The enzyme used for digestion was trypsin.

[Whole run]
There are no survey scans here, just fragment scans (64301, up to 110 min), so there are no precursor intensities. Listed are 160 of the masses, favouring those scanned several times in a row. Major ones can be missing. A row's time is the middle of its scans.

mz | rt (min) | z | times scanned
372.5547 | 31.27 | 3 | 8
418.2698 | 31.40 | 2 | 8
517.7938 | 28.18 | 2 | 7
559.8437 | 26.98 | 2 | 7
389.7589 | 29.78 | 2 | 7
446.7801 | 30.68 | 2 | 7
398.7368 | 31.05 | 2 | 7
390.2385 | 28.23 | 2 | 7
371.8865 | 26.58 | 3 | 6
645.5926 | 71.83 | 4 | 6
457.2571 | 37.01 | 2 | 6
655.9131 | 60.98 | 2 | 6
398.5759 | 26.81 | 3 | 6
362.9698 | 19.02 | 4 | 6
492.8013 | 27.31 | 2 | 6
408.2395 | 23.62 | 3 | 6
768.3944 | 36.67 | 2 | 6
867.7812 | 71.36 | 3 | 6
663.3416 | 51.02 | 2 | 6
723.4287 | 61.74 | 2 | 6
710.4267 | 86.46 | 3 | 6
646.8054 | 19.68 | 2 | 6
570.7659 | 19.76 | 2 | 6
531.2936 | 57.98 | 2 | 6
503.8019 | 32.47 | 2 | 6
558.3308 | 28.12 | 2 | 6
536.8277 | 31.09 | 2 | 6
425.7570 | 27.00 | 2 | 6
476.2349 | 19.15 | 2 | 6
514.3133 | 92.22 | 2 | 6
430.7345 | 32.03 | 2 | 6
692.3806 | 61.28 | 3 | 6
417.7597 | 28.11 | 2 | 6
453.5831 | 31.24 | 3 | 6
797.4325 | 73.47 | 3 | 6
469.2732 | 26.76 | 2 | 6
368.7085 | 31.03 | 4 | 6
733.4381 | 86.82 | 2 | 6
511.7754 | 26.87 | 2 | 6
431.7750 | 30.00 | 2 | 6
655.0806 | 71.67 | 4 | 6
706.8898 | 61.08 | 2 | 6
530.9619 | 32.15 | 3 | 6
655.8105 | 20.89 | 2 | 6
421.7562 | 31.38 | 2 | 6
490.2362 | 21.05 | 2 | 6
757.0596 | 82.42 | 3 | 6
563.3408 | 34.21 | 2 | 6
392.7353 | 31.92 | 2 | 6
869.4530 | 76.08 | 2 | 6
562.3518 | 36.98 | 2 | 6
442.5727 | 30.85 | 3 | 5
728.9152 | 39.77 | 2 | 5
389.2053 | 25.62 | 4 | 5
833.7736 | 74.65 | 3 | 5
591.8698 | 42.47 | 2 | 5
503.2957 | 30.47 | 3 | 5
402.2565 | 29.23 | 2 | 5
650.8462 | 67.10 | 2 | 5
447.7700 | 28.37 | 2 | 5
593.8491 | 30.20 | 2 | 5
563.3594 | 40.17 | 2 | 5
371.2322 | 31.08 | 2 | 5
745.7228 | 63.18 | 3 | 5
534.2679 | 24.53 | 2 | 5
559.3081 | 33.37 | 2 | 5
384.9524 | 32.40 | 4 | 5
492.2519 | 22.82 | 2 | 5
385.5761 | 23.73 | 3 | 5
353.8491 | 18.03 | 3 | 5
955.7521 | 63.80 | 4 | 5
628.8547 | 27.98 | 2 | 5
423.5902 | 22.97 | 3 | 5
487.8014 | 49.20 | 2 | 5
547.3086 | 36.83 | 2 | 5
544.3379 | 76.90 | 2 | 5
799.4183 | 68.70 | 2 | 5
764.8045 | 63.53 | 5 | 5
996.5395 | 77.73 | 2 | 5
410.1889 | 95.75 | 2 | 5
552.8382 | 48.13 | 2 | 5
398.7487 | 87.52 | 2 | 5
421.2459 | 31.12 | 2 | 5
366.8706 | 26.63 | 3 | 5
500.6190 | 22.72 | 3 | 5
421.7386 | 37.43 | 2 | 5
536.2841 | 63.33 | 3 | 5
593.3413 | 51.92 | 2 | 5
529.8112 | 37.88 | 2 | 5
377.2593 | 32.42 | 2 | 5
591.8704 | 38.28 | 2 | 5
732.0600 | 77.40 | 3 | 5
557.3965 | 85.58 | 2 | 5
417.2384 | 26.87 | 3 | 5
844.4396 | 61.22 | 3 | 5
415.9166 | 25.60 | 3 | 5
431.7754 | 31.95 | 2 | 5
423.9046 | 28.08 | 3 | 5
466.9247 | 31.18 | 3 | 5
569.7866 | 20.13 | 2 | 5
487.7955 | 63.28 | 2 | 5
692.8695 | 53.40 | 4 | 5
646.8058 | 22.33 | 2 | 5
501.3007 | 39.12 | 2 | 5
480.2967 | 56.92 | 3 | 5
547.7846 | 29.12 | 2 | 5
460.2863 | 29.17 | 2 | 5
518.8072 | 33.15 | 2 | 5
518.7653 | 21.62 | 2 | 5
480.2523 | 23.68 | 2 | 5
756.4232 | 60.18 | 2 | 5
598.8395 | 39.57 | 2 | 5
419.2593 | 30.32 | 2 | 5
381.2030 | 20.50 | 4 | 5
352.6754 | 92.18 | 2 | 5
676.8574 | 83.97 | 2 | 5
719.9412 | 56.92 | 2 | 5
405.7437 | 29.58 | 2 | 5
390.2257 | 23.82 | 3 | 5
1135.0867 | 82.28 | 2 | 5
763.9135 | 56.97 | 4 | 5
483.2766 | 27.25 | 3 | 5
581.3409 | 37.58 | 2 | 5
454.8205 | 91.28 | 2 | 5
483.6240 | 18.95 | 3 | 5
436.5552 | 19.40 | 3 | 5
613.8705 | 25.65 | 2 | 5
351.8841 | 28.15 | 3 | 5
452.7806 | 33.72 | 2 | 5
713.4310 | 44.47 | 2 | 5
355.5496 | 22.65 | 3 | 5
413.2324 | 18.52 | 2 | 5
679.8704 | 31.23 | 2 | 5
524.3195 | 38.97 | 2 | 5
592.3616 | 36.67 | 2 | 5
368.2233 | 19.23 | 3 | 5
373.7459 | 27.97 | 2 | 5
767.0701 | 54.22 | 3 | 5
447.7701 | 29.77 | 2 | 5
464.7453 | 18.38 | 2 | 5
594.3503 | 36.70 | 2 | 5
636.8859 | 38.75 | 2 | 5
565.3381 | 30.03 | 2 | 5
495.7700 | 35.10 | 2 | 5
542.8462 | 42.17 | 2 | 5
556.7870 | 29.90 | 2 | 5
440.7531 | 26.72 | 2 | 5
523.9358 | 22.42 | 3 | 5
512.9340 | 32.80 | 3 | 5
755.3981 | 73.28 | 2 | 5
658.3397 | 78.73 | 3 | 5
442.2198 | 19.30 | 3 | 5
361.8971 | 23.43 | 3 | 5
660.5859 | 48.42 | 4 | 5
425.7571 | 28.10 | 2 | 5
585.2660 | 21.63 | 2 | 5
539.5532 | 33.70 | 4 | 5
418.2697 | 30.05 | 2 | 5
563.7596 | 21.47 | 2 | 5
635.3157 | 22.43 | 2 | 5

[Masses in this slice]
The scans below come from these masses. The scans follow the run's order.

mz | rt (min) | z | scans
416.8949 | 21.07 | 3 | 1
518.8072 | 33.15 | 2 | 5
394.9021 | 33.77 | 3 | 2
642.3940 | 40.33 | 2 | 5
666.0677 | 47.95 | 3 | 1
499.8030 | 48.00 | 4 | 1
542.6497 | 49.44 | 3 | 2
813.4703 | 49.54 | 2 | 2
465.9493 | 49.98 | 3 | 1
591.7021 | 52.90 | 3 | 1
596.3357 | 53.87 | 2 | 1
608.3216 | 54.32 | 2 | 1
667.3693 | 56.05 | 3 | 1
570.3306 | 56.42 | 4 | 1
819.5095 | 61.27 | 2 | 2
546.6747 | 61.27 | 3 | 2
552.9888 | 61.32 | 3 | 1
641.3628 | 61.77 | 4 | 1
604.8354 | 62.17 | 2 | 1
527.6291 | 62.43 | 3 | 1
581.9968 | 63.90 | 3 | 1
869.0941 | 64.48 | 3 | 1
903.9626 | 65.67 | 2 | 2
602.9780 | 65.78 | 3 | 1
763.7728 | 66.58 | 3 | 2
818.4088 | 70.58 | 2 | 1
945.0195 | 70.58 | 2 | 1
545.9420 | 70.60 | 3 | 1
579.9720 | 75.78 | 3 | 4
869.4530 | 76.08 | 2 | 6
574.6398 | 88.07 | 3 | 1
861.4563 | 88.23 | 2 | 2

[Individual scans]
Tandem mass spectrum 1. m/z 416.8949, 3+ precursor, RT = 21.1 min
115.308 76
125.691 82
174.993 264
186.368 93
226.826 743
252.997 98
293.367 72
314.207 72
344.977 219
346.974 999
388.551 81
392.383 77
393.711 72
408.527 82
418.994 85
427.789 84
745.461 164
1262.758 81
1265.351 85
What each peak is: none made
ID: none found

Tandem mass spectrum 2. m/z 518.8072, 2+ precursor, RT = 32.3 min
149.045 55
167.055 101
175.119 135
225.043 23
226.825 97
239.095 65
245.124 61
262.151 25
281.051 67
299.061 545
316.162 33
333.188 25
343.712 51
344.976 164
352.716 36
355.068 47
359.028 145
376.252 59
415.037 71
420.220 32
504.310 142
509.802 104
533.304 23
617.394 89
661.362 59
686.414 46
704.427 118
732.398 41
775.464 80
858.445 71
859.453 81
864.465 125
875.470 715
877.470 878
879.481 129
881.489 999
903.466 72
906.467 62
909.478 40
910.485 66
What each peak is: 175.119 -> y1, 262.151 -> y2, 333.188 -> y3, 420.220 -> y4, 533.304 -> y5, 661.362 -> y6, 376.252 -> b1, 504.310 -> b2, 617.394 -> b3, 704.427 -> b4, 775.464 -> b5, 245.124 -> y2-NH3, 316.162 -> y3-NH3, 686.414 -> b4-H2O, 509.802 -> parent-H2O++
ID: (tmtpro)-AQLSASR
Probability correct: 90%
Runners-up: -

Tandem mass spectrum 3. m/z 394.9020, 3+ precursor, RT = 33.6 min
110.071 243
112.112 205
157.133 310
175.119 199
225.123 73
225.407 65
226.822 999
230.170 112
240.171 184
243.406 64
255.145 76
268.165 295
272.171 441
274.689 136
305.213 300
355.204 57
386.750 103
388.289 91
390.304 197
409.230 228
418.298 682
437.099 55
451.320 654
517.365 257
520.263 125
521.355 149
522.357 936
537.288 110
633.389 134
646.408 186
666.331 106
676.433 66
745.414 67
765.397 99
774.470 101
What each peak is: 175.119 -> y1, 272.171 -> y2, 409.230 -> y3, 537.288 -> y4, 666.331 -> y5, 765.397 -> y6, 418.298 -> b1, 517.365 -> b2, 646.408 -> b3, 774.470 -> b4, 255.145 -> y2-NH3, 520.263 -> y4-NH3, 390.304 -> a1, 110.071 -> Imm-H, 305.213 -> cleaved tag
ID: (tmtpro)-LVQ(deam)QHPR
Probability correct: 99%
Runners-up: -

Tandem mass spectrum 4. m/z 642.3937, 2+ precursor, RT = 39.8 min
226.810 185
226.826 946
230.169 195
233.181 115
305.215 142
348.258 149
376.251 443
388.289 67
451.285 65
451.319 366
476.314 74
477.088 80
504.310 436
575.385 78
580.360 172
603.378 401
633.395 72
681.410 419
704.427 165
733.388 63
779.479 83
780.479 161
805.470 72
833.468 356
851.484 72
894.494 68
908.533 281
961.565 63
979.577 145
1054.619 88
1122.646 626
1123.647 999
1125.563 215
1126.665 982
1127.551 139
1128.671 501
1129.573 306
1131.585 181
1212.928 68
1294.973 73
What each peak is: 451.319 -> y1, 580.360 -> y2, 908.533 -> y6, 376.251 -> b1, 633.395 -> b4, 704.427 -> b5, 833.468 -> b6, 348.258 -> a1, 805.470 -> a6, 305.215 -> cleaved tag
ID: (tmtpro)-AVASAEK(tmtpro)
Probability correct: 40%
Runners-up: -

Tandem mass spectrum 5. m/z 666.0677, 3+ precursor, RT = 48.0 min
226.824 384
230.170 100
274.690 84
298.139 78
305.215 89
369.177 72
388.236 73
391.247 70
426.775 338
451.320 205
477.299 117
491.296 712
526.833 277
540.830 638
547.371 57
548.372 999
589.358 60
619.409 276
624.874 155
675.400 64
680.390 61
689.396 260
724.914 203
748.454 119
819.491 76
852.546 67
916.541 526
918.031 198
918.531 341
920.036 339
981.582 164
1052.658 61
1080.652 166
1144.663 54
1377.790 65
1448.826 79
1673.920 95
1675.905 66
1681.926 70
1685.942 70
What each peak is: 451.320 -> y1, 548.372 -> y2, 274.690 -> y2++, 619.409 -> y3, 748.454 -> y4, 819.491 -> y5, 916.541 -> y6, 852.546 -> b2, 426.775 -> b2++, 981.582 -> b3, 491.296 -> b3++, 1080.652 -> b4, 540.830 -> b4++, 589.358 -> b5++, 624.874 -> b6++, 1377.790 -> b7, 689.396 -> b7++, 1448.826 -> b8, 724.914 -> b8++, 680.390 -> b7-H2O++, 1052.658 -> a4, 298.139 -> internal PAE, 369.177 -> internal PAEA, 305.215 -> cleaved tag
ID: (tmtpro)-K(tmtpro)DEVPAEAPK(tmtpro)
Probability correct: 99%
Runners-up: -

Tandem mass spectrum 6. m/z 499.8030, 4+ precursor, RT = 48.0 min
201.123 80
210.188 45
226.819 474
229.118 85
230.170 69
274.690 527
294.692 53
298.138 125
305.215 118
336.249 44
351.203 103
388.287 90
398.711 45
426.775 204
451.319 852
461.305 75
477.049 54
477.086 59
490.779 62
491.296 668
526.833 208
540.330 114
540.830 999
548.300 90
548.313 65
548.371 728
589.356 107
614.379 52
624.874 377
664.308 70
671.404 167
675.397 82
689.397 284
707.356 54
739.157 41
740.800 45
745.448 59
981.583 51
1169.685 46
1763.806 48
The same neutral mass as scan 5, in a different charge state and at about the same time. The peaks in common include that scan's b3++, b4++, b5++, b6++, b7++, y1, y2 and y2++.
What each peak is: 451.319 -> y1, 548.371 -> y2, 274.690 -> y2++, 426.775 -> b2++, 981.583 -> b3, 491.296 -> b3++, 540.830 -> b4++, 589.356 -> b5++, 624.874 -> b6++, 689.397 -> b7++, 201.123 -> internal EV-CO, 229.118 -> internal EV, 298.138 -> internal PAE, 305.215 -> cleaved tag
ID: (tmtpro)-K(tmtpro)DEVPAEAPK(tmtpro)
Probability correct: 99%
Runners-up: -

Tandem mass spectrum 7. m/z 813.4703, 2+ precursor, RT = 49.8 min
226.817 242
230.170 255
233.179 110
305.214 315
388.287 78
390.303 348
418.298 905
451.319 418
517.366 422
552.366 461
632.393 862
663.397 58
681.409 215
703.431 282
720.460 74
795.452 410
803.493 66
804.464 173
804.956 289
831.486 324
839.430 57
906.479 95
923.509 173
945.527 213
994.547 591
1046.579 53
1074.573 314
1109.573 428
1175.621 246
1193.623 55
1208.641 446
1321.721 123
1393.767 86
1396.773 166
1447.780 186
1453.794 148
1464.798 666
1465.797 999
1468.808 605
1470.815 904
What each peak is: 451.319 -> y1, 552.366 -> y2, 681.409 -> y3, 795.452 -> y4, 923.509 -> y5, 994.547 -> y6, 1109.573 -> y7, 1208.641 -> y8, 418.298 -> b1, 517.366 -> b2, 632.393 -> b3, 703.431 -> b4, 831.486 -> b5, 945.527 -> b6, 1074.573 -> b7, 1175.621 -> b8, 663.397 -> y3-H2O, 906.479 -> y5-NH3, 390.303 -> a1, 803.493 -> a5, 1046.579 -> a7, 804.464 -> parent-H2O++, 804.956 -> parent-NH3++, 305.214 -> cleaved tag
ID: (tmtpro)-IVDAQNETK(tmtpro)
Probability correct: 99%
Runners-up: -

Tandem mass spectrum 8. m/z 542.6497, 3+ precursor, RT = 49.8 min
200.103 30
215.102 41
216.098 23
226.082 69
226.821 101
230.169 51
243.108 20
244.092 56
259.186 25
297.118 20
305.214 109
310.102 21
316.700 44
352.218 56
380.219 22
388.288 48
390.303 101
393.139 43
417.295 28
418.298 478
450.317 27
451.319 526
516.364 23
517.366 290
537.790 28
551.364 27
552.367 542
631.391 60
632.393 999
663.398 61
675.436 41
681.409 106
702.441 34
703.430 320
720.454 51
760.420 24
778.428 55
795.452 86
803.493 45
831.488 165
Same neutral mass as scan 7, at another charge and at about the same time. Recurring here: that scan's b2, b3, b4, b5, y1, y2, y3 and y4.
What each peak is: 451.319 -> y1, 552.367 -> y2, 681.409 -> y3, 795.452 -> y4, 418.298 -> b1, 517.366 -> b2, 632.393 -> b3, 703.430 -> b4, 831.488 -> b5, 663.398 -> y3-H2O, 778.428 -> y4-NH3, 390.303 -> a1, 675.436 -> a4, 803.493 -> a5, 200.103 -> internal AQ, 215.102 -> internal VD, 216.098 -> internal NE-CO, 226.082 -> internal NE-H2O, 243.108 -> internal QN, 244.092 -> internal NE, 305.214 -> cleaved tag
ID: (tmtpro)-IVDAQNETK(tmtpro)
Probability correct: 99%
Runners-up: -

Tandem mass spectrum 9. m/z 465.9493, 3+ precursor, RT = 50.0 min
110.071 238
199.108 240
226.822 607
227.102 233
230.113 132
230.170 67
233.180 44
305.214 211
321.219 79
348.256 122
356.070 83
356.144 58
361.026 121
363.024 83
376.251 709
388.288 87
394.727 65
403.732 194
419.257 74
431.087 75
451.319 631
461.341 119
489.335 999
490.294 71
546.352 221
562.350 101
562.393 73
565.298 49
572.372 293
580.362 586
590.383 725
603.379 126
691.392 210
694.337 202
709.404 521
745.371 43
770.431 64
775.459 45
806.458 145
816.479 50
What each peak is: 451.319 -> y1, 580.362 -> y2, 709.404 -> y3, 806.458 -> y4, 403.732 -> y4++, 376.251 -> b1, 489.335 -> b2, 590.383 -> b3, 816.479 -> b5, 562.350 -> y2-H2O, 691.392 -> y3-H2O, 394.727 -> y4-H2O++, 572.372 -> b3-H2O, 348.256 -> a1, 461.341 -> a2, 562.393 -> a3, 199.108 -> internal TP, 227.102 -> internal PE, 356.144 -> internal PEE, 305.214 -> cleaved tag
ID: (tmtpro)-ALTPEEK(tmtpro)
Probability correct: 99%
Runners-up: -

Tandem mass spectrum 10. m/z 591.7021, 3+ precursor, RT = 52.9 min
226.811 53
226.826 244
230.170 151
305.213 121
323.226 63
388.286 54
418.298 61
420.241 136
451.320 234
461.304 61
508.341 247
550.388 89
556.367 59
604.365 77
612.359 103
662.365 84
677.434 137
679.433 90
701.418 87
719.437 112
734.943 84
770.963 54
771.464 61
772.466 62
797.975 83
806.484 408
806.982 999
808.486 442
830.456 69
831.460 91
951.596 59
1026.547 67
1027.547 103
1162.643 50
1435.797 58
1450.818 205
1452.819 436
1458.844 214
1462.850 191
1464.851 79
What each peak is: 451.320 -> y1, 550.388 -> y2, 679.433 -> y3, 556.367 -> y4++, 677.434 -> y6++, 420.241 -> b1, 662.365 -> b3, 612.359 -> b5++, 305.213 -> cleaved tag
ID: (tmtpro)-DLEK(tmtpro)EVK(tmtpro)
Probability correct: 80%
Runners-up: (tmtpro)-DIEK(tmtpro)EVK(tmtpro) (15%)
Mass alone cannot separate the I and L versions.

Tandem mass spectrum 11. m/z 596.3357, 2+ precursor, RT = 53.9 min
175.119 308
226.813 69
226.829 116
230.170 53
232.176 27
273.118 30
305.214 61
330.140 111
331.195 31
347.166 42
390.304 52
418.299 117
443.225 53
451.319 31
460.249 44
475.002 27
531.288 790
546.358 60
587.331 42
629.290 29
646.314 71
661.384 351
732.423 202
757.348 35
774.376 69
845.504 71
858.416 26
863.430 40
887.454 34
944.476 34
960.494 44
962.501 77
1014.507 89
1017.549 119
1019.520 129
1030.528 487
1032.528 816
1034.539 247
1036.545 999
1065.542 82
What each peak is: 175.119 -> y1, 347.166 -> y3, 460.249 -> y4, 531.288 -> y5, 646.314 -> y6, 774.376 -> y7, 418.299 -> b1, 546.358 -> b2, 661.384 -> b3, 732.423 -> b4, 845.504 -> b5, 1017.549 -> b7, 273.118 -> y2-NH3, 330.140 -> y3-NH3, 443.225 -> y4-NH3, 629.290 -> y6-NH3, 757.348 -> y7-NH3, 390.304 -> a1, 587.331 -> parent-H2O++, 305.214 -> cleaved tag
ID: (tmtpro)-LQDALGDR
Probability correct: 99%
Runners-up: -

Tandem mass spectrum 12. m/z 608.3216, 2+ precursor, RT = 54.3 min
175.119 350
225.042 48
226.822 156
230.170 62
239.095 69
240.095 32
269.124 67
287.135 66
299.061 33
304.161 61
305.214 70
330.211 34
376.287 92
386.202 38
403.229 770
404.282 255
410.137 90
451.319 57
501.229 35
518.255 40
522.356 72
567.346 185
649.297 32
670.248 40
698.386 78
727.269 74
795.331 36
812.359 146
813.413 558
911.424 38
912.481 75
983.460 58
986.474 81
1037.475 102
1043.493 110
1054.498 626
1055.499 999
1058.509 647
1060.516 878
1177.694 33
What each peak is: 175.119 -> y1, 304.161 -> y2, 403.229 -> y3, 518.255 -> y4, 649.297 -> y5, 812.359 -> y6, 404.282 -> b1, 567.346 -> b2, 698.386 -> b3, 813.413 -> b4, 912.481 -> b5, 287.135 -> y2-NH3, 386.202 -> y3-NH3, 501.229 -> y4-NH3, 795.331 -> y6-NH3, 376.287 -> a1, 410.137 -> internal YMD, 305.214 -> cleaved tag
ID: (tmtpro)-VYMDVER
Probability correct: 99%
Runners-up: -

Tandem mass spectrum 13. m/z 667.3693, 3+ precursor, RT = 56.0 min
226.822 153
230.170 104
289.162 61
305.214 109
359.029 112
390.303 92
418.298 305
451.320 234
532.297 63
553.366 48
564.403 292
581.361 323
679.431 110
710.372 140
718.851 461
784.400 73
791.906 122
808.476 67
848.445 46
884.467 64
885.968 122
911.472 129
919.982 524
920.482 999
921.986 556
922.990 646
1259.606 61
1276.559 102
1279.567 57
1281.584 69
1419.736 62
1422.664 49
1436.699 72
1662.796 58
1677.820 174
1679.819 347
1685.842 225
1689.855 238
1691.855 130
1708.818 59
What each peak is: 451.320 -> y1, 564.403 -> y2, 679.431 -> y3, 808.476 -> y4, 1419.736 -> y10, 710.372 -> y10++, 791.906 -> y11++, 418.298 -> b1, 581.361 -> b2, 532.297 -> b7++, 1436.699 -> b10, 718.851 -> b10++, 920.482 -> y5-NH3, 390.303 -> a1, 553.366 -> a2, 305.214 -> cleaved tag
ID: (tmtpro)-LYPGGRDEEDLK(tmtpro)
Probability correct: 50%
Runners-up: (tmtpro)-IYPGGRDEEDLK(tmtpro) (50%)
Mass alone cannot separate the I and L versions.

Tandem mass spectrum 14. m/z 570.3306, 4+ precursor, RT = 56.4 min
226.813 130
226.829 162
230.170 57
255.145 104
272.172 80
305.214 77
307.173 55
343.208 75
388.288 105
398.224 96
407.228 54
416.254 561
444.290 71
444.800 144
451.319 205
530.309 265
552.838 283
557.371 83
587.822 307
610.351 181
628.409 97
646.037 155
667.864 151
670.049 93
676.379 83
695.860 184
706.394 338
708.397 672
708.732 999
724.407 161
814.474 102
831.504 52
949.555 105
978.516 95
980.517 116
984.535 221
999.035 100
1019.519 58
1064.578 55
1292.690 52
What each peak is: 272.172 -> y2, 343.208 -> y3, 444.800 -> y5++, 552.838 -> y7++, 610.351 -> y8++, 667.864 -> y9++, 724.407 -> y10++, 831.504 -> b5, 416.254 -> b5++, 530.309 -> b7++, 587.822 -> b8++, 695.860 -> b10++, 646.037 -> b12+++, 255.145 -> y2-NH3, 557.371 -> b2-NH3, 628.409 -> b3-NH3, 814.474 -> b5-NH3, 305.214 -> cleaved tag
ID: (tmtpro)-RIAADIDDSELK(tmtpro)APR
Probability correct: 99%
Runners-up: -

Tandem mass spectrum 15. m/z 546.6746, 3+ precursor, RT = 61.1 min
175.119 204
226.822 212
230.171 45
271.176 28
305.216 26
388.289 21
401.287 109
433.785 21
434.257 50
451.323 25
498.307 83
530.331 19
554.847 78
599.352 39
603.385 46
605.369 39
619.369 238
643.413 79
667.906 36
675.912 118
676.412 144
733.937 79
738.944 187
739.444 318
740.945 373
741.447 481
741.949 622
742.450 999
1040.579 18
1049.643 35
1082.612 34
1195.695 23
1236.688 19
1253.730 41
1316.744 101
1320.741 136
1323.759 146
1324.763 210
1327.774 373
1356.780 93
What each peak is: 175.119 -> y1, 401.287 -> y3, 530.331 -> y4, 643.413 -> y5, 434.257 -> b1, 433.785 -> b2++, 498.307 -> b3++, 554.847 -> b4++, 619.369 -> b5++, 675.912 -> b6++, 271.176 -> y2-NH3, 305.216 -> cleaved tag, 676.412 -> b6++ M+1
ID: (tmtpro)-EK(tmtpro)ELELIR
Probability correct: 99%
Runners-up: -

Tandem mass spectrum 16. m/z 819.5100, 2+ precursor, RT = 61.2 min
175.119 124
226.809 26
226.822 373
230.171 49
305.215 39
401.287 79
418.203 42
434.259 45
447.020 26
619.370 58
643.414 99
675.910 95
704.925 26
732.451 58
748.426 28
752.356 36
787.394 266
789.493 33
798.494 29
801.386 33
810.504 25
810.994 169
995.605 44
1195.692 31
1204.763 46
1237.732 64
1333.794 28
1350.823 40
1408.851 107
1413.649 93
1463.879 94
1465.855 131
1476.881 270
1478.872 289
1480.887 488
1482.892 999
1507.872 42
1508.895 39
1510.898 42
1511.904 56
The same neutral mass as scan 15, at another charge and at about the same time. Recurring here: scan 15's b1, b5++, b6++, y1, y3 and y5.
What each peak is: 175.119 -> y1, 401.287 -> y3, 643.414 -> y5, 1204.763 -> y7, 434.259 -> b1, 995.605 -> b3, 1237.732 -> b5, 619.370 -> b5++, 1350.823 -> b6, 675.910 -> b6++, 732.451 -> b7++, 1333.794 -> b6-NH3, 810.504 -> parent-H2O++, 810.994 -> parent-NH3++, 305.215 -> cleaved tag
ID: (tmtpro)-EK(tmtpro)ELELIR
Probability correct: 95%
Runners-up: -

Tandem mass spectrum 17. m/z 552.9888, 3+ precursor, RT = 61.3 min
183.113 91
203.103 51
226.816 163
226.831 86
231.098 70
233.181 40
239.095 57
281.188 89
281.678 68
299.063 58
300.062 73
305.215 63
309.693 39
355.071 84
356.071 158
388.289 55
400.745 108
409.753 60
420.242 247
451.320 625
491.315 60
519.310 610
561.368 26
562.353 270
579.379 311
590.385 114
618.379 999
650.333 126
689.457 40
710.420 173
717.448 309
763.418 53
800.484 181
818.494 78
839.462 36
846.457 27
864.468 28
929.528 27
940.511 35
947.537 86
What each peak is: 451.320 -> y1, 579.379 -> y2, 710.420 -> y3, 839.462 -> y4, 940.511 -> y5, 420.242 -> b1, 519.310 -> b2, 618.379 -> b3, 717.448 -> b4, 818.494 -> b5, 947.537 -> b6, 561.368 -> y2-H2O, 562.353 -> y2-NH3, 281.678 -> y2-NH3++, 800.484 -> b5-H2O, 929.528 -> b6-H2O, 491.315 -> a2, 590.385 -> a3, 689.457 -> a4, 203.103 -> internal TE-CO, 231.098 -> internal TE, 305.215 -> cleaved tag
ID: (tmtpro)-DVVVTEMQK(tmtpro)
Probability correct: 99%
Runners-up: -

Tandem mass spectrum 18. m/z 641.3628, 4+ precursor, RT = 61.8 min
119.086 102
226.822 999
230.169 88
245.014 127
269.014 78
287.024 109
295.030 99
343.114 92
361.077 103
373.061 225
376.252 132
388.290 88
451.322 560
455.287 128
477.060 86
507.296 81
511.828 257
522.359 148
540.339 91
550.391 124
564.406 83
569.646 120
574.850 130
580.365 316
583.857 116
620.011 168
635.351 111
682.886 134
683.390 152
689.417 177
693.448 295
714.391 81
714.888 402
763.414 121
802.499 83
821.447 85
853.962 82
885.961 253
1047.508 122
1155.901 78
What each peak is: 451.322 -> y1, 580.365 -> y2, 693.448 -> y3, 455.287 -> b3++, 511.828 -> b4++, 540.339 -> b5++, 583.857 -> b6++, 714.888 -> b8++, 821.447 -> b10++, 885.961 -> b11++, 574.850 -> b6-H2O++
ID: (tmtpro)-GK(tmtpro)DLGSM(ox)DVNEVIEK(tmtpro)
Probability correct: 99%
Runners-up: -

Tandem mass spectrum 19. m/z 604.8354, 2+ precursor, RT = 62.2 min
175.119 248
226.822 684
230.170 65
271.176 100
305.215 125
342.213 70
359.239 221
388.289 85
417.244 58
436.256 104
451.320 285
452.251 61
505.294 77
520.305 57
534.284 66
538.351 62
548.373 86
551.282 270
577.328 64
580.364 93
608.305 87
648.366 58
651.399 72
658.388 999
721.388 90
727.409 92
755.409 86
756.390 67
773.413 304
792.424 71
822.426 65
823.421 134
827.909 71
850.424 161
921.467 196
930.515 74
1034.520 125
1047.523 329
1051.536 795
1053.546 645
What each peak is: 175.119 -> y1, 417.244 -> y3, 773.413 -> y6, 436.256 -> b1, 792.424 -> b4, 921.467 -> b5, 271.176 -> y2-NH3, 755.409 -> y6-H2O, 756.390 -> y6-NH3, 305.215 -> cleaved tag
ID: (tmtpro)-MNIEELR
Probability correct: 50%
Runners-up: -

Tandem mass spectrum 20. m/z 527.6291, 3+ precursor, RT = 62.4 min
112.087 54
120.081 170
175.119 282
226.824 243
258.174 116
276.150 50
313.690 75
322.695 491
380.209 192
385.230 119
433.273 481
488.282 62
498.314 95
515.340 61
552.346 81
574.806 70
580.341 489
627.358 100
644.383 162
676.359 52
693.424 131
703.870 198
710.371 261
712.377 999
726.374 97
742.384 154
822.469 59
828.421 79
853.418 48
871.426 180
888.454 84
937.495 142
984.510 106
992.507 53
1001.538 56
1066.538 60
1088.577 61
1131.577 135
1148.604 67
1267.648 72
What each peak is: 175.119 -> y1, 515.340 -> y4, 258.174 -> y4++, 644.383 -> y5, 322.695 -> y5++, 380.209 -> y6++, 888.454 -> y7, 1001.538 -> y8, 1148.604 -> y9, 574.806 -> y9++, 433.273 -> b1, 580.341 -> b2, 693.424 -> b3, 822.469 -> b4, 937.495 -> b5, 1066.538 -> b6, 385.230 -> y3-NH3, 498.314 -> y4-NH3, 627.358 -> y5-NH3, 313.690 -> y5-H2O++, 742.384 -> y6-NH3, 871.426 -> y7-NH3, 984.510 -> y8-NH3, 1131.577 -> y9-NH3, 552.346 -> a2, 112.087 -> Imm-R-NH3, 120.081 -> Imm-F
ID: (tmtpro)-QFLEDELARR
Probability correct: 99%
Runners-up: -

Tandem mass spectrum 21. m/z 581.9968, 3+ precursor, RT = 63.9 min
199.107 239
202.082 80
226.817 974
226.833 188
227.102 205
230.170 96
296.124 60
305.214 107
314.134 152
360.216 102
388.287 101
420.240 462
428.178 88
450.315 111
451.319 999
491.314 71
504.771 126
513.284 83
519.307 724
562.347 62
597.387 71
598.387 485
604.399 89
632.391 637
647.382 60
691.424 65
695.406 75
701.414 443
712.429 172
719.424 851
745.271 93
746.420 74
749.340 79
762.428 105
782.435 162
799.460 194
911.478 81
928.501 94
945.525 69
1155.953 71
What each peak is: 451.319 -> y1, 598.387 -> y2, 712.429 -> y3, 799.460 -> y4, 928.501 -> y5, 513.284 -> y6++, 420.240 -> b1, 519.307 -> b2, 632.391 -> b3, 719.424 -> b4, 945.525 -> b6, 695.406 -> y3-NH3, 782.435 -> y4-NH3, 911.478 -> y5-NH3, 504.771 -> y6-NH3++, 701.414 -> b4-H2O, 491.314 -> a2, 604.399 -> a3, 691.424 -> a4, 199.107 -> internal PE-CO, 202.082 -> internal SN, 227.102 -> internal PE, 296.124 -> internal SPE-H2O, 314.134 -> internal SPE, 428.178 -> internal PESN, 305.214 -> cleaved tag
ID: (tmtpro)-DVISPESNFK(tmtpro)
Probability correct: 99%
Runners-up: -

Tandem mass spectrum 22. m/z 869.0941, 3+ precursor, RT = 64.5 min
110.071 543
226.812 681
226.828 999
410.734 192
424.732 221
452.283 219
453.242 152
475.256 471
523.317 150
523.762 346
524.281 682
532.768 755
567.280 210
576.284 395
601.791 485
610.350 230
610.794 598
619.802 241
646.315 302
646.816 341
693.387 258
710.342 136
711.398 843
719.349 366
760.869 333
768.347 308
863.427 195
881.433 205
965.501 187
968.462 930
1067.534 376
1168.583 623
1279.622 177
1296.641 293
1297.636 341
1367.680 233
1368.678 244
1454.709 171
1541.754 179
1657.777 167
What each peak is: 524.281 -> y4, 768.347 -> y6, 881.433 -> y7, 968.462 -> y8, 1067.534 -> y9, 1168.583 -> y10, 1296.641 -> y11, 1367.680 -> y12, 1454.709 -> y13, 1541.754 -> y14, 452.283 -> b1, 523.317 -> b2, 610.350 -> b3, 711.398 -> b4, 424.732 -> b5++, 475.256 -> b6++, 532.768 -> b7++, 576.284 -> b8++, 619.802 -> b9++, 719.349 -> b11++, 1279.622 -> y11-NH3, 693.387 -> b4-H2O, 523.762 -> b7-H2O++, 567.280 -> b8-H2O++, 610.794 -> b9-H2O++, 646.315 -> b10-H2O++, 710.342 -> b11-H2O++, 760.869 -> b12-H2O++, 110.071 -> Imm-H, 646.816 -> b10-H2O++ M+1, 1297.636 -> y11 M+1, 1368.678 -> y12 M+1
ID: (tmtpro)-FASTHTDSSAQTVSLEDYVSR
Probability correct: 99%
Runners-up: -

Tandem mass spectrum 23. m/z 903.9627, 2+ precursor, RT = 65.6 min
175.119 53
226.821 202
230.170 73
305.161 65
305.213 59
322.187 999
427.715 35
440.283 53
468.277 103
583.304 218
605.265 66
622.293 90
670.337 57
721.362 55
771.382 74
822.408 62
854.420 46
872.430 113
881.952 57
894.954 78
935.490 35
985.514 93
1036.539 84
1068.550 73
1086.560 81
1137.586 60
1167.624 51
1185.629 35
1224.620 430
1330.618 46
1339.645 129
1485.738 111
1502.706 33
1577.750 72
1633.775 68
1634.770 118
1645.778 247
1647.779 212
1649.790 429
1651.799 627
What each peak is: 175.119 -> y1, 322.187 -> y2, 622.293 -> y6, 721.362 -> y7, 822.408 -> y8, 935.490 -> y9, 1036.539 -> y10, 1137.586 -> y11, 1224.620 -> y12, 1339.645 -> y13, 468.277 -> b1, 583.304 -> b2, 670.337 -> b3, 771.382 -> b4, 872.430 -> b5, 985.514 -> b6, 1086.560 -> b7, 1185.629 -> b8, 1485.738 -> b12, 305.161 -> y2-NH3, 605.265 -> y6-NH3, 854.420 -> b5-H2O, 1068.550 -> b7-H2O, 1167.624 -> b8-H2O, 440.283 -> a1, 894.954 -> parent-H2O++, 305.213 -> cleaved tag
ID: (tmtpro)-YDSTTLTVGAGDFR
Probability correct: 99%
Runners-up: -

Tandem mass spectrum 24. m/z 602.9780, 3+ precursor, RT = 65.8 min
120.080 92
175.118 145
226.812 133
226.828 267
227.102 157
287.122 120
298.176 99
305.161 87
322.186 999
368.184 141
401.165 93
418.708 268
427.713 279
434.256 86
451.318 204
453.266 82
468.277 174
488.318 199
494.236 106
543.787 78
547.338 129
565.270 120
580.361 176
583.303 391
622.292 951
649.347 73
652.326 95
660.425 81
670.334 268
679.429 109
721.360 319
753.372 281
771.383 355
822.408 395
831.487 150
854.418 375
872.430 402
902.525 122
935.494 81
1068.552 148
The same neutral mass as scan 23, at another charge and at about the same time. Shared peaks include scan 23's b4, b5, y1, y2, y6, y7, y8 and y9.
What each peak is: 175.118 -> y1, 322.186 -> y2, 494.236 -> y4, 565.270 -> y5, 622.292 -> y6, 721.360 -> y7, 822.408 -> y8, 935.494 -> y9, 468.277 -> b1, 583.303 -> b2, 670.334 -> b3, 771.383 -> b4, 872.430 -> b5, 305.161 -> y2-NH3, 652.326 -> b3-H2O, 753.372 -> b4-H2O, 854.418 -> b5-H2O, 1068.552 -> b7-H2O, 120.080 -> Imm-F
ID: (tmtpro)-YDSTTLTVGAGDFR
Probability correct: 99%
Runners-up: -
Looks chimeric with: (tmtpro)-ELLGGGAPEVEK(tmtpro) (3+), giving 451.318 -> y1, 547.338 -> b2, 580.361 -> y2, 660.425 -> b3, 679.429 -> y3, 831.487 -> b6, 902.525 -> b7

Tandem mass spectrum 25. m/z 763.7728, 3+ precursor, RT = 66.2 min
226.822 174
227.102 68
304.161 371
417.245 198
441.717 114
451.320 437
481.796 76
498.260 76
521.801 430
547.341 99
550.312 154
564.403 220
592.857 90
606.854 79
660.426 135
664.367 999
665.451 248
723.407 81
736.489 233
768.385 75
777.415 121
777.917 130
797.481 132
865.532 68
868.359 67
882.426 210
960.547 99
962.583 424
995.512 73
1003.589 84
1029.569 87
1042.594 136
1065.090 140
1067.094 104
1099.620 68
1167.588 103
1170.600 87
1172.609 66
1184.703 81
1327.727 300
What each peak is: 451.320 -> y1, 564.403 -> y2, 665.451 -> y3, 736.489 -> y4, 865.532 -> y5, 962.583 -> y6, 481.796 -> y6++, 1042.594 -> b7, 521.801 -> b7++, 1099.620 -> b8, 550.312 -> b8++, 606.854 -> b9++, 1327.727 -> b10, 664.367 -> b10++, 777.415 -> b12++, 227.102 -> internal PE, 777.917 -> b12++ M+1
ID: (tmtpro)-RAPQGIDGIDPEATLK(tmtpro)
Probability correct: 99%
Runners-up: -

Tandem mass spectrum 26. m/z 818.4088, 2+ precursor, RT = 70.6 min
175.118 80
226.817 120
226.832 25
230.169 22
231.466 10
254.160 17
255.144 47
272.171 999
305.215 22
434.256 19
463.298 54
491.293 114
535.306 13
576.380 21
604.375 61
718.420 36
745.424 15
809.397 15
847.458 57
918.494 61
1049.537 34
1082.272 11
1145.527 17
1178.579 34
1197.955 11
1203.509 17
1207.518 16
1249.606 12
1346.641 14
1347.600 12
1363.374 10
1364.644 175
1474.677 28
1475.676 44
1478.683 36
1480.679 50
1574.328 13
What each peak is: 175.118 -> y1, 272.171 -> y2, 1145.527 -> y10, 491.293 -> b1, 604.375 -> b2, 718.420 -> b3, 847.458 -> b4, 918.494 -> b5, 1049.537 -> b6, 1178.579 -> b7, 1249.606 -> b8, 1364.644 -> b9, 254.160 -> y2-H2O, 255.144 -> y2-NH3, 1346.641 -> b9-H2O, 463.298 -> a1, 576.380 -> a2, 809.397 -> parent-H2O++, 305.215 -> cleaved tag
ID: (tmtpro)-WINEAMEADPR
Probability correct: 99%
Runners-up: -

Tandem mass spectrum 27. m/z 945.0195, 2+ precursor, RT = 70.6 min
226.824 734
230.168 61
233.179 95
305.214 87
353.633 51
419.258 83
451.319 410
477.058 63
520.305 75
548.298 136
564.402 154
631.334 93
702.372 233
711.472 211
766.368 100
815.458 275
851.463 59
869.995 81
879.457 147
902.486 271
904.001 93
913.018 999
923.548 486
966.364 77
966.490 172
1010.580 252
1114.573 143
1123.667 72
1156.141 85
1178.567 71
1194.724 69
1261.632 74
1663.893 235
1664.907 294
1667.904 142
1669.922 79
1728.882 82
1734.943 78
What each peak is: 451.319 -> y1, 564.402 -> y2, 711.472 -> y3, 923.548 -> y5, 1010.580 -> y6, 1123.667 -> y7, 419.258 -> b1, 548.298 -> b2, 766.368 -> b4, 879.457 -> b5, 966.490 -> b6, 1178.567 -> b8, 631.334 -> b3-CH4SO, 702.372 -> b4-CH4SO, 815.458 -> b5-CH4SO, 902.486 -> b6-CH4SO, 1114.573 -> b8-CH4SO, 1261.632 -> b9-CH4SO, 520.305 -> a2, 851.463 -> a5, 913.018 -> parent-CH4SO++, 305.214 -> cleaved tag
ID: (tmtpro)-NEM(ox)ALSPDFIK(tmtpro)
Probability correct: 99%
Runners-up: -

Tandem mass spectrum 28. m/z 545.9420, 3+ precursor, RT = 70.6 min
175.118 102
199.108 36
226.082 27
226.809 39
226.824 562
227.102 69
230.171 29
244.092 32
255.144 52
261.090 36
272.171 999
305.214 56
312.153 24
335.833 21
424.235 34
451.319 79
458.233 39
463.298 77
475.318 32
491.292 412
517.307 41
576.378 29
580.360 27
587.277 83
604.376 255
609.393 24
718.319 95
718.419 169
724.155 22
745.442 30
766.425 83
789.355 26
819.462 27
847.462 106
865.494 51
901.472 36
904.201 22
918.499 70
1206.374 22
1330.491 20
The same neutral mass as scan 26, in a different charge state and at about the same time. Shared peaks include that scan's b1, b2, b3, b4, b5, y1 and y2.
What each peak is: 175.118 -> y1, 272.171 -> y2, 458.233 -> y4, 587.277 -> y5, 718.319 -> y6, 789.355 -> y7, 491.292 -> b1, 604.376 -> b2, 718.419 -> b3, 847.462 -> b4, 918.499 -> b5, 255.144 -> y2-NH3, 901.472 -> b5-NH3, 463.298 -> a1, 576.378 -> a2, 819.462 -> a4, 226.082 -> internal NE-H2O, 244.092 -> internal NE, 261.090 -> internal ME, 305.214 -> cleaved tag
ID: (tmtpro)-WINEAMEADPR
Probability correct: 99%
Runners-up: -

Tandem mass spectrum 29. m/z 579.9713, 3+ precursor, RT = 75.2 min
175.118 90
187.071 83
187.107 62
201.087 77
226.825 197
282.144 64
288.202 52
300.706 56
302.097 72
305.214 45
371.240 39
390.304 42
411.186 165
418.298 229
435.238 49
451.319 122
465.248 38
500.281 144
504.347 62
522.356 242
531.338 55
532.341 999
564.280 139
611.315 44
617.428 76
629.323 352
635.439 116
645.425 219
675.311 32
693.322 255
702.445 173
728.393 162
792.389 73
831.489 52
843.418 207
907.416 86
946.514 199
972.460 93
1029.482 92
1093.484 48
What each peak is: 175.118 -> y1, 288.202 -> y2, 435.238 -> y3, 564.280 -> y4, 693.322 -> y5, 792.389 -> y6, 907.416 -> y7, 1093.484 -> y9, 418.298 -> b1, 532.341 -> b2, 645.425 -> b3, 702.445 -> b4, 831.489 -> b5, 946.514 -> b6, 371.240 -> y3-CH4SO, 500.281 -> y4-CH4SO, 629.323 -> y5-CH4SO, 675.311 -> y5-H2O, 728.393 -> y6-CH4SO, 843.418 -> y7-CH4SO, 972.460 -> y8-CH4SO, 1029.482 -> y9-CH4SO, 390.304 -> a1, 504.347 -> a2, 617.428 -> a3, 187.071 -> internal GE, 302.097 -> internal GED, 305.214 -> cleaved tag
ID: (tmtpro)-LNIGEDVEEM(ox)LR
Probability correct: 99%
Runners-up: -

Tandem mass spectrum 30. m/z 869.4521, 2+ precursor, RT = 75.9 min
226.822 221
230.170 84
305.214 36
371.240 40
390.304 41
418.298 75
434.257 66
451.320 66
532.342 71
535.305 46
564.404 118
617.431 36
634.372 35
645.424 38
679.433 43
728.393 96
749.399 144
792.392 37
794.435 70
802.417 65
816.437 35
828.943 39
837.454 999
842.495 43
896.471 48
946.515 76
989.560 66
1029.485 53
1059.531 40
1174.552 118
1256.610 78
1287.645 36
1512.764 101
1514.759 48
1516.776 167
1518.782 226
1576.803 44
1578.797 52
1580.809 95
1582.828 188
Same neutral mass as scan 29, at another charge. Recurring here: that scan's b1, b2, b3, b6 and y6.
What each peak is: 792.392 -> y6, 418.298 -> b1, 532.342 -> b2, 645.424 -> b3, 946.515 -> b6, 371.240 -> y3-CH4SO, 728.393 -> y6-CH4SO, 1029.485 -> y9-CH4SO, 1256.610 -> y11-CH4SO, 390.304 -> a1, 617.431 -> a3, 837.454 -> parent-CH4SO++, 305.214 -> cleaved tag
ID: (tmtpro)-LNIGEDVEEM(ox)LR
Probability correct: 90%
Runners-up: -
Looks chimeric with: (tmtpro)-ETVDFYDLK(tmtpro) (2+), giving 451.320 -> y1, 535.305 -> b2, 564.404 -> y2, 634.372 -> b3, 679.433 -> y3, 749.399 -> b4, 842.495 -> y4, 896.471 -> b5, 989.560 -> y5, 1059.531 -> b6, 1174.552 -> b7, 1287.645 -> b8

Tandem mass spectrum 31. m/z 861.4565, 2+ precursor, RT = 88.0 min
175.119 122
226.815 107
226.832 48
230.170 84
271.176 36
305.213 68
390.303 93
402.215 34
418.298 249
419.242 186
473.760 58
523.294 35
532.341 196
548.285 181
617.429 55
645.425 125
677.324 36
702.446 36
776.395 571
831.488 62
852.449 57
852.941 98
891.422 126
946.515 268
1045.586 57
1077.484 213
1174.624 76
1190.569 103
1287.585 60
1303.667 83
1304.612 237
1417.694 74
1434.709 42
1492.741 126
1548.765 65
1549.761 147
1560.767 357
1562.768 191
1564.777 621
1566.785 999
Relative to scan 30, this peptide measures about 15.99 Da lighter. The peaks in common include that scan's b1, b2, b3 and b6. Moved by the same mass: that scan's y6 to 776.395.
What each peak is: 175.119 -> y1, 419.242 -> y3, 548.285 -> y4, 677.324 -> y5, 776.395 -> y6, 891.422 -> y7, 1077.484 -> y9, 1190.569 -> y10, 1304.612 -> y11, 418.298 -> b1, 532.341 -> b2, 645.425 -> b3, 702.446 -> b4, 831.488 -> b5, 946.515 -> b6, 1045.586 -> b7, 1174.624 -> b8, 1303.667 -> b9, 1434.709 -> b10, 271.176 -> y2-NH3, 402.215 -> y3-NH3, 1287.585 -> y11-NH3, 1417.694 -> b10-NH3, 390.303 -> a1, 617.429 -> a3, 852.449 -> parent-H2O++, 852.941 -> parent-NH3++, 305.213 -> cleaved tag
ID: (tmtpro)-LNIGEDVEEMLR
Probability correct: 99%
Runners-up: -

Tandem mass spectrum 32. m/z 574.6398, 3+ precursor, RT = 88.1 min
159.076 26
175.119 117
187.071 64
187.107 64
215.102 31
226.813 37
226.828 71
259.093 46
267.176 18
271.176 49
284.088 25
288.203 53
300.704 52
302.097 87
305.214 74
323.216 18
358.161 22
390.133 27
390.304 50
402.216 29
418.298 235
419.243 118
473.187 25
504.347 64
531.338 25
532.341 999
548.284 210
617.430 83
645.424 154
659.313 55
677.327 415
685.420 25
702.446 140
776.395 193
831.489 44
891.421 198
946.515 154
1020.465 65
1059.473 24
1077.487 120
Same neutral mass as scan 31, in a different charge state and at about the same time. Shared peaks include scan 31's b6, y1, y3, y4, y5, y6, y7 and y9.
What each peak is: 175.119 -> y1, 288.203 -> y2, 419.243 -> y3, 548.284 -> y4, 677.327 -> y5, 776.395 -> y6, 891.421 -> y7, 1020.465 -> y8, 1077.487 -> y9, 418.298 -> b1, 532.341 -> b2, 645.424 -> b3, 702.446 -> b4, 831.489 -> b5, 946.515 -> b6, 271.176 -> y2-NH3, 402.216 -> y3-NH3, 659.313 -> y5-H2O, 1059.473 -> y9-H2O, 685.420 -> b4-NH3, 390.304 -> a1, 504.347 -> a2, 617.430 -> a3, 159.076 -> internal GE-CO, 187.071 -> internal GE, 187.107 -> internal DV-CO, 215.102 -> internal DV, 259.093 -> internal EE, 284.088 -> internal GED-H2O, 302.097 -> internal GED, 358.161 -> internal VEE, 390.133 -> internal EEM, 473.187 -> internal EDVE, 305.214 -> cleaved tag
ID: (tmtpro)-LNIGEDVEEMLR
Probability correct: 99%
Runners-up: -

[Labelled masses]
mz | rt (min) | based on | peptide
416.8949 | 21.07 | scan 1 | not assigned
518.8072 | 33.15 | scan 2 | (tmtpro)-AQLSASR
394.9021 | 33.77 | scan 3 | (tmtpro)-LVQ(deam)QHPR
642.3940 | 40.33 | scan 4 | (tmtpro)-AVASAEK(tmtpro) (only a guess)
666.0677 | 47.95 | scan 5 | (tmtpro)-K(tmtpro)DEVPAEAPK(tmtpro)
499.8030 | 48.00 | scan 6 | (tmtpro)-K(tmtpro)DEVPAEAPK(tmtpro)
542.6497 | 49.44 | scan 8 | (tmtpro)-IVDAQNETK(tmtpro)
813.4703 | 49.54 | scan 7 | (tmtpro)-IVDAQNETK(tmtpro)
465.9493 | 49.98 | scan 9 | (tmtpro)-ALTPEEK(tmtpro)
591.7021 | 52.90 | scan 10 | (tmtpro)-DLEK(tmtpro)EVK(tmtpro) (I or L uncertain)
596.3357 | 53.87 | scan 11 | (tmtpro)-LQDALGDR
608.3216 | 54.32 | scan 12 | (tmtpro)-VYMDVER
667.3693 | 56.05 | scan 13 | (tmtpro)-LYPGGRDEEDLK(tmtpro) (I or L uncertain)
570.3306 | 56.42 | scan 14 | (tmtpro)-RIAADIDDSELK(tmtpro)APR
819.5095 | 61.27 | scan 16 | (tmtpro)-EK(tmtpro)ELELIR
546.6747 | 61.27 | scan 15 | (tmtpro)-EK(tmtpro)ELELIR
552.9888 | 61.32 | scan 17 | (tmtpro)-DVVVTEMQK(tmtpro)
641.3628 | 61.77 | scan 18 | (tmtpro)-GK(tmtpro)DLGSM(ox)DVNEVIEK(tmtpro)
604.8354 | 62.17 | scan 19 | (tmtpro)-MNIEELR (uncertain)
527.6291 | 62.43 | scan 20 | (tmtpro)-QFLEDELARR
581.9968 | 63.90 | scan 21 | (tmtpro)-DVISPESNFK(tmtpro)
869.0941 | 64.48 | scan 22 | (tmtpro)-FASTHTDSSAQTVSLEDYVSR
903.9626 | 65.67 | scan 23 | (tmtpro)-YDSTTLTVGAGDFR
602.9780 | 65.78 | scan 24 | (tmtpro)-YDSTTLTVGAGDFR
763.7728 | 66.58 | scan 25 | (tmtpro)-RAPQGIDGIDPEATLK(tmtpro)
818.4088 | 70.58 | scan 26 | (tmtpro)-WINEAMEADPR
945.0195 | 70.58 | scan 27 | (tmtpro)-NEM(ox)ALSPDFIK(tmtpro)
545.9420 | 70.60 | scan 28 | (tmtpro)-WINEAMEADPR
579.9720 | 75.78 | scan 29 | (tmtpro)-LNIGEDVEEM(ox)LR
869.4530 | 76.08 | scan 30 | (tmtpro)-LNIGEDVEEM(ox)LR
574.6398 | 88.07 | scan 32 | (tmtpro)-LNIGEDVEEMLR
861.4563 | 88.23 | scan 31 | (tmtpro)-LNIGEDVEEMLR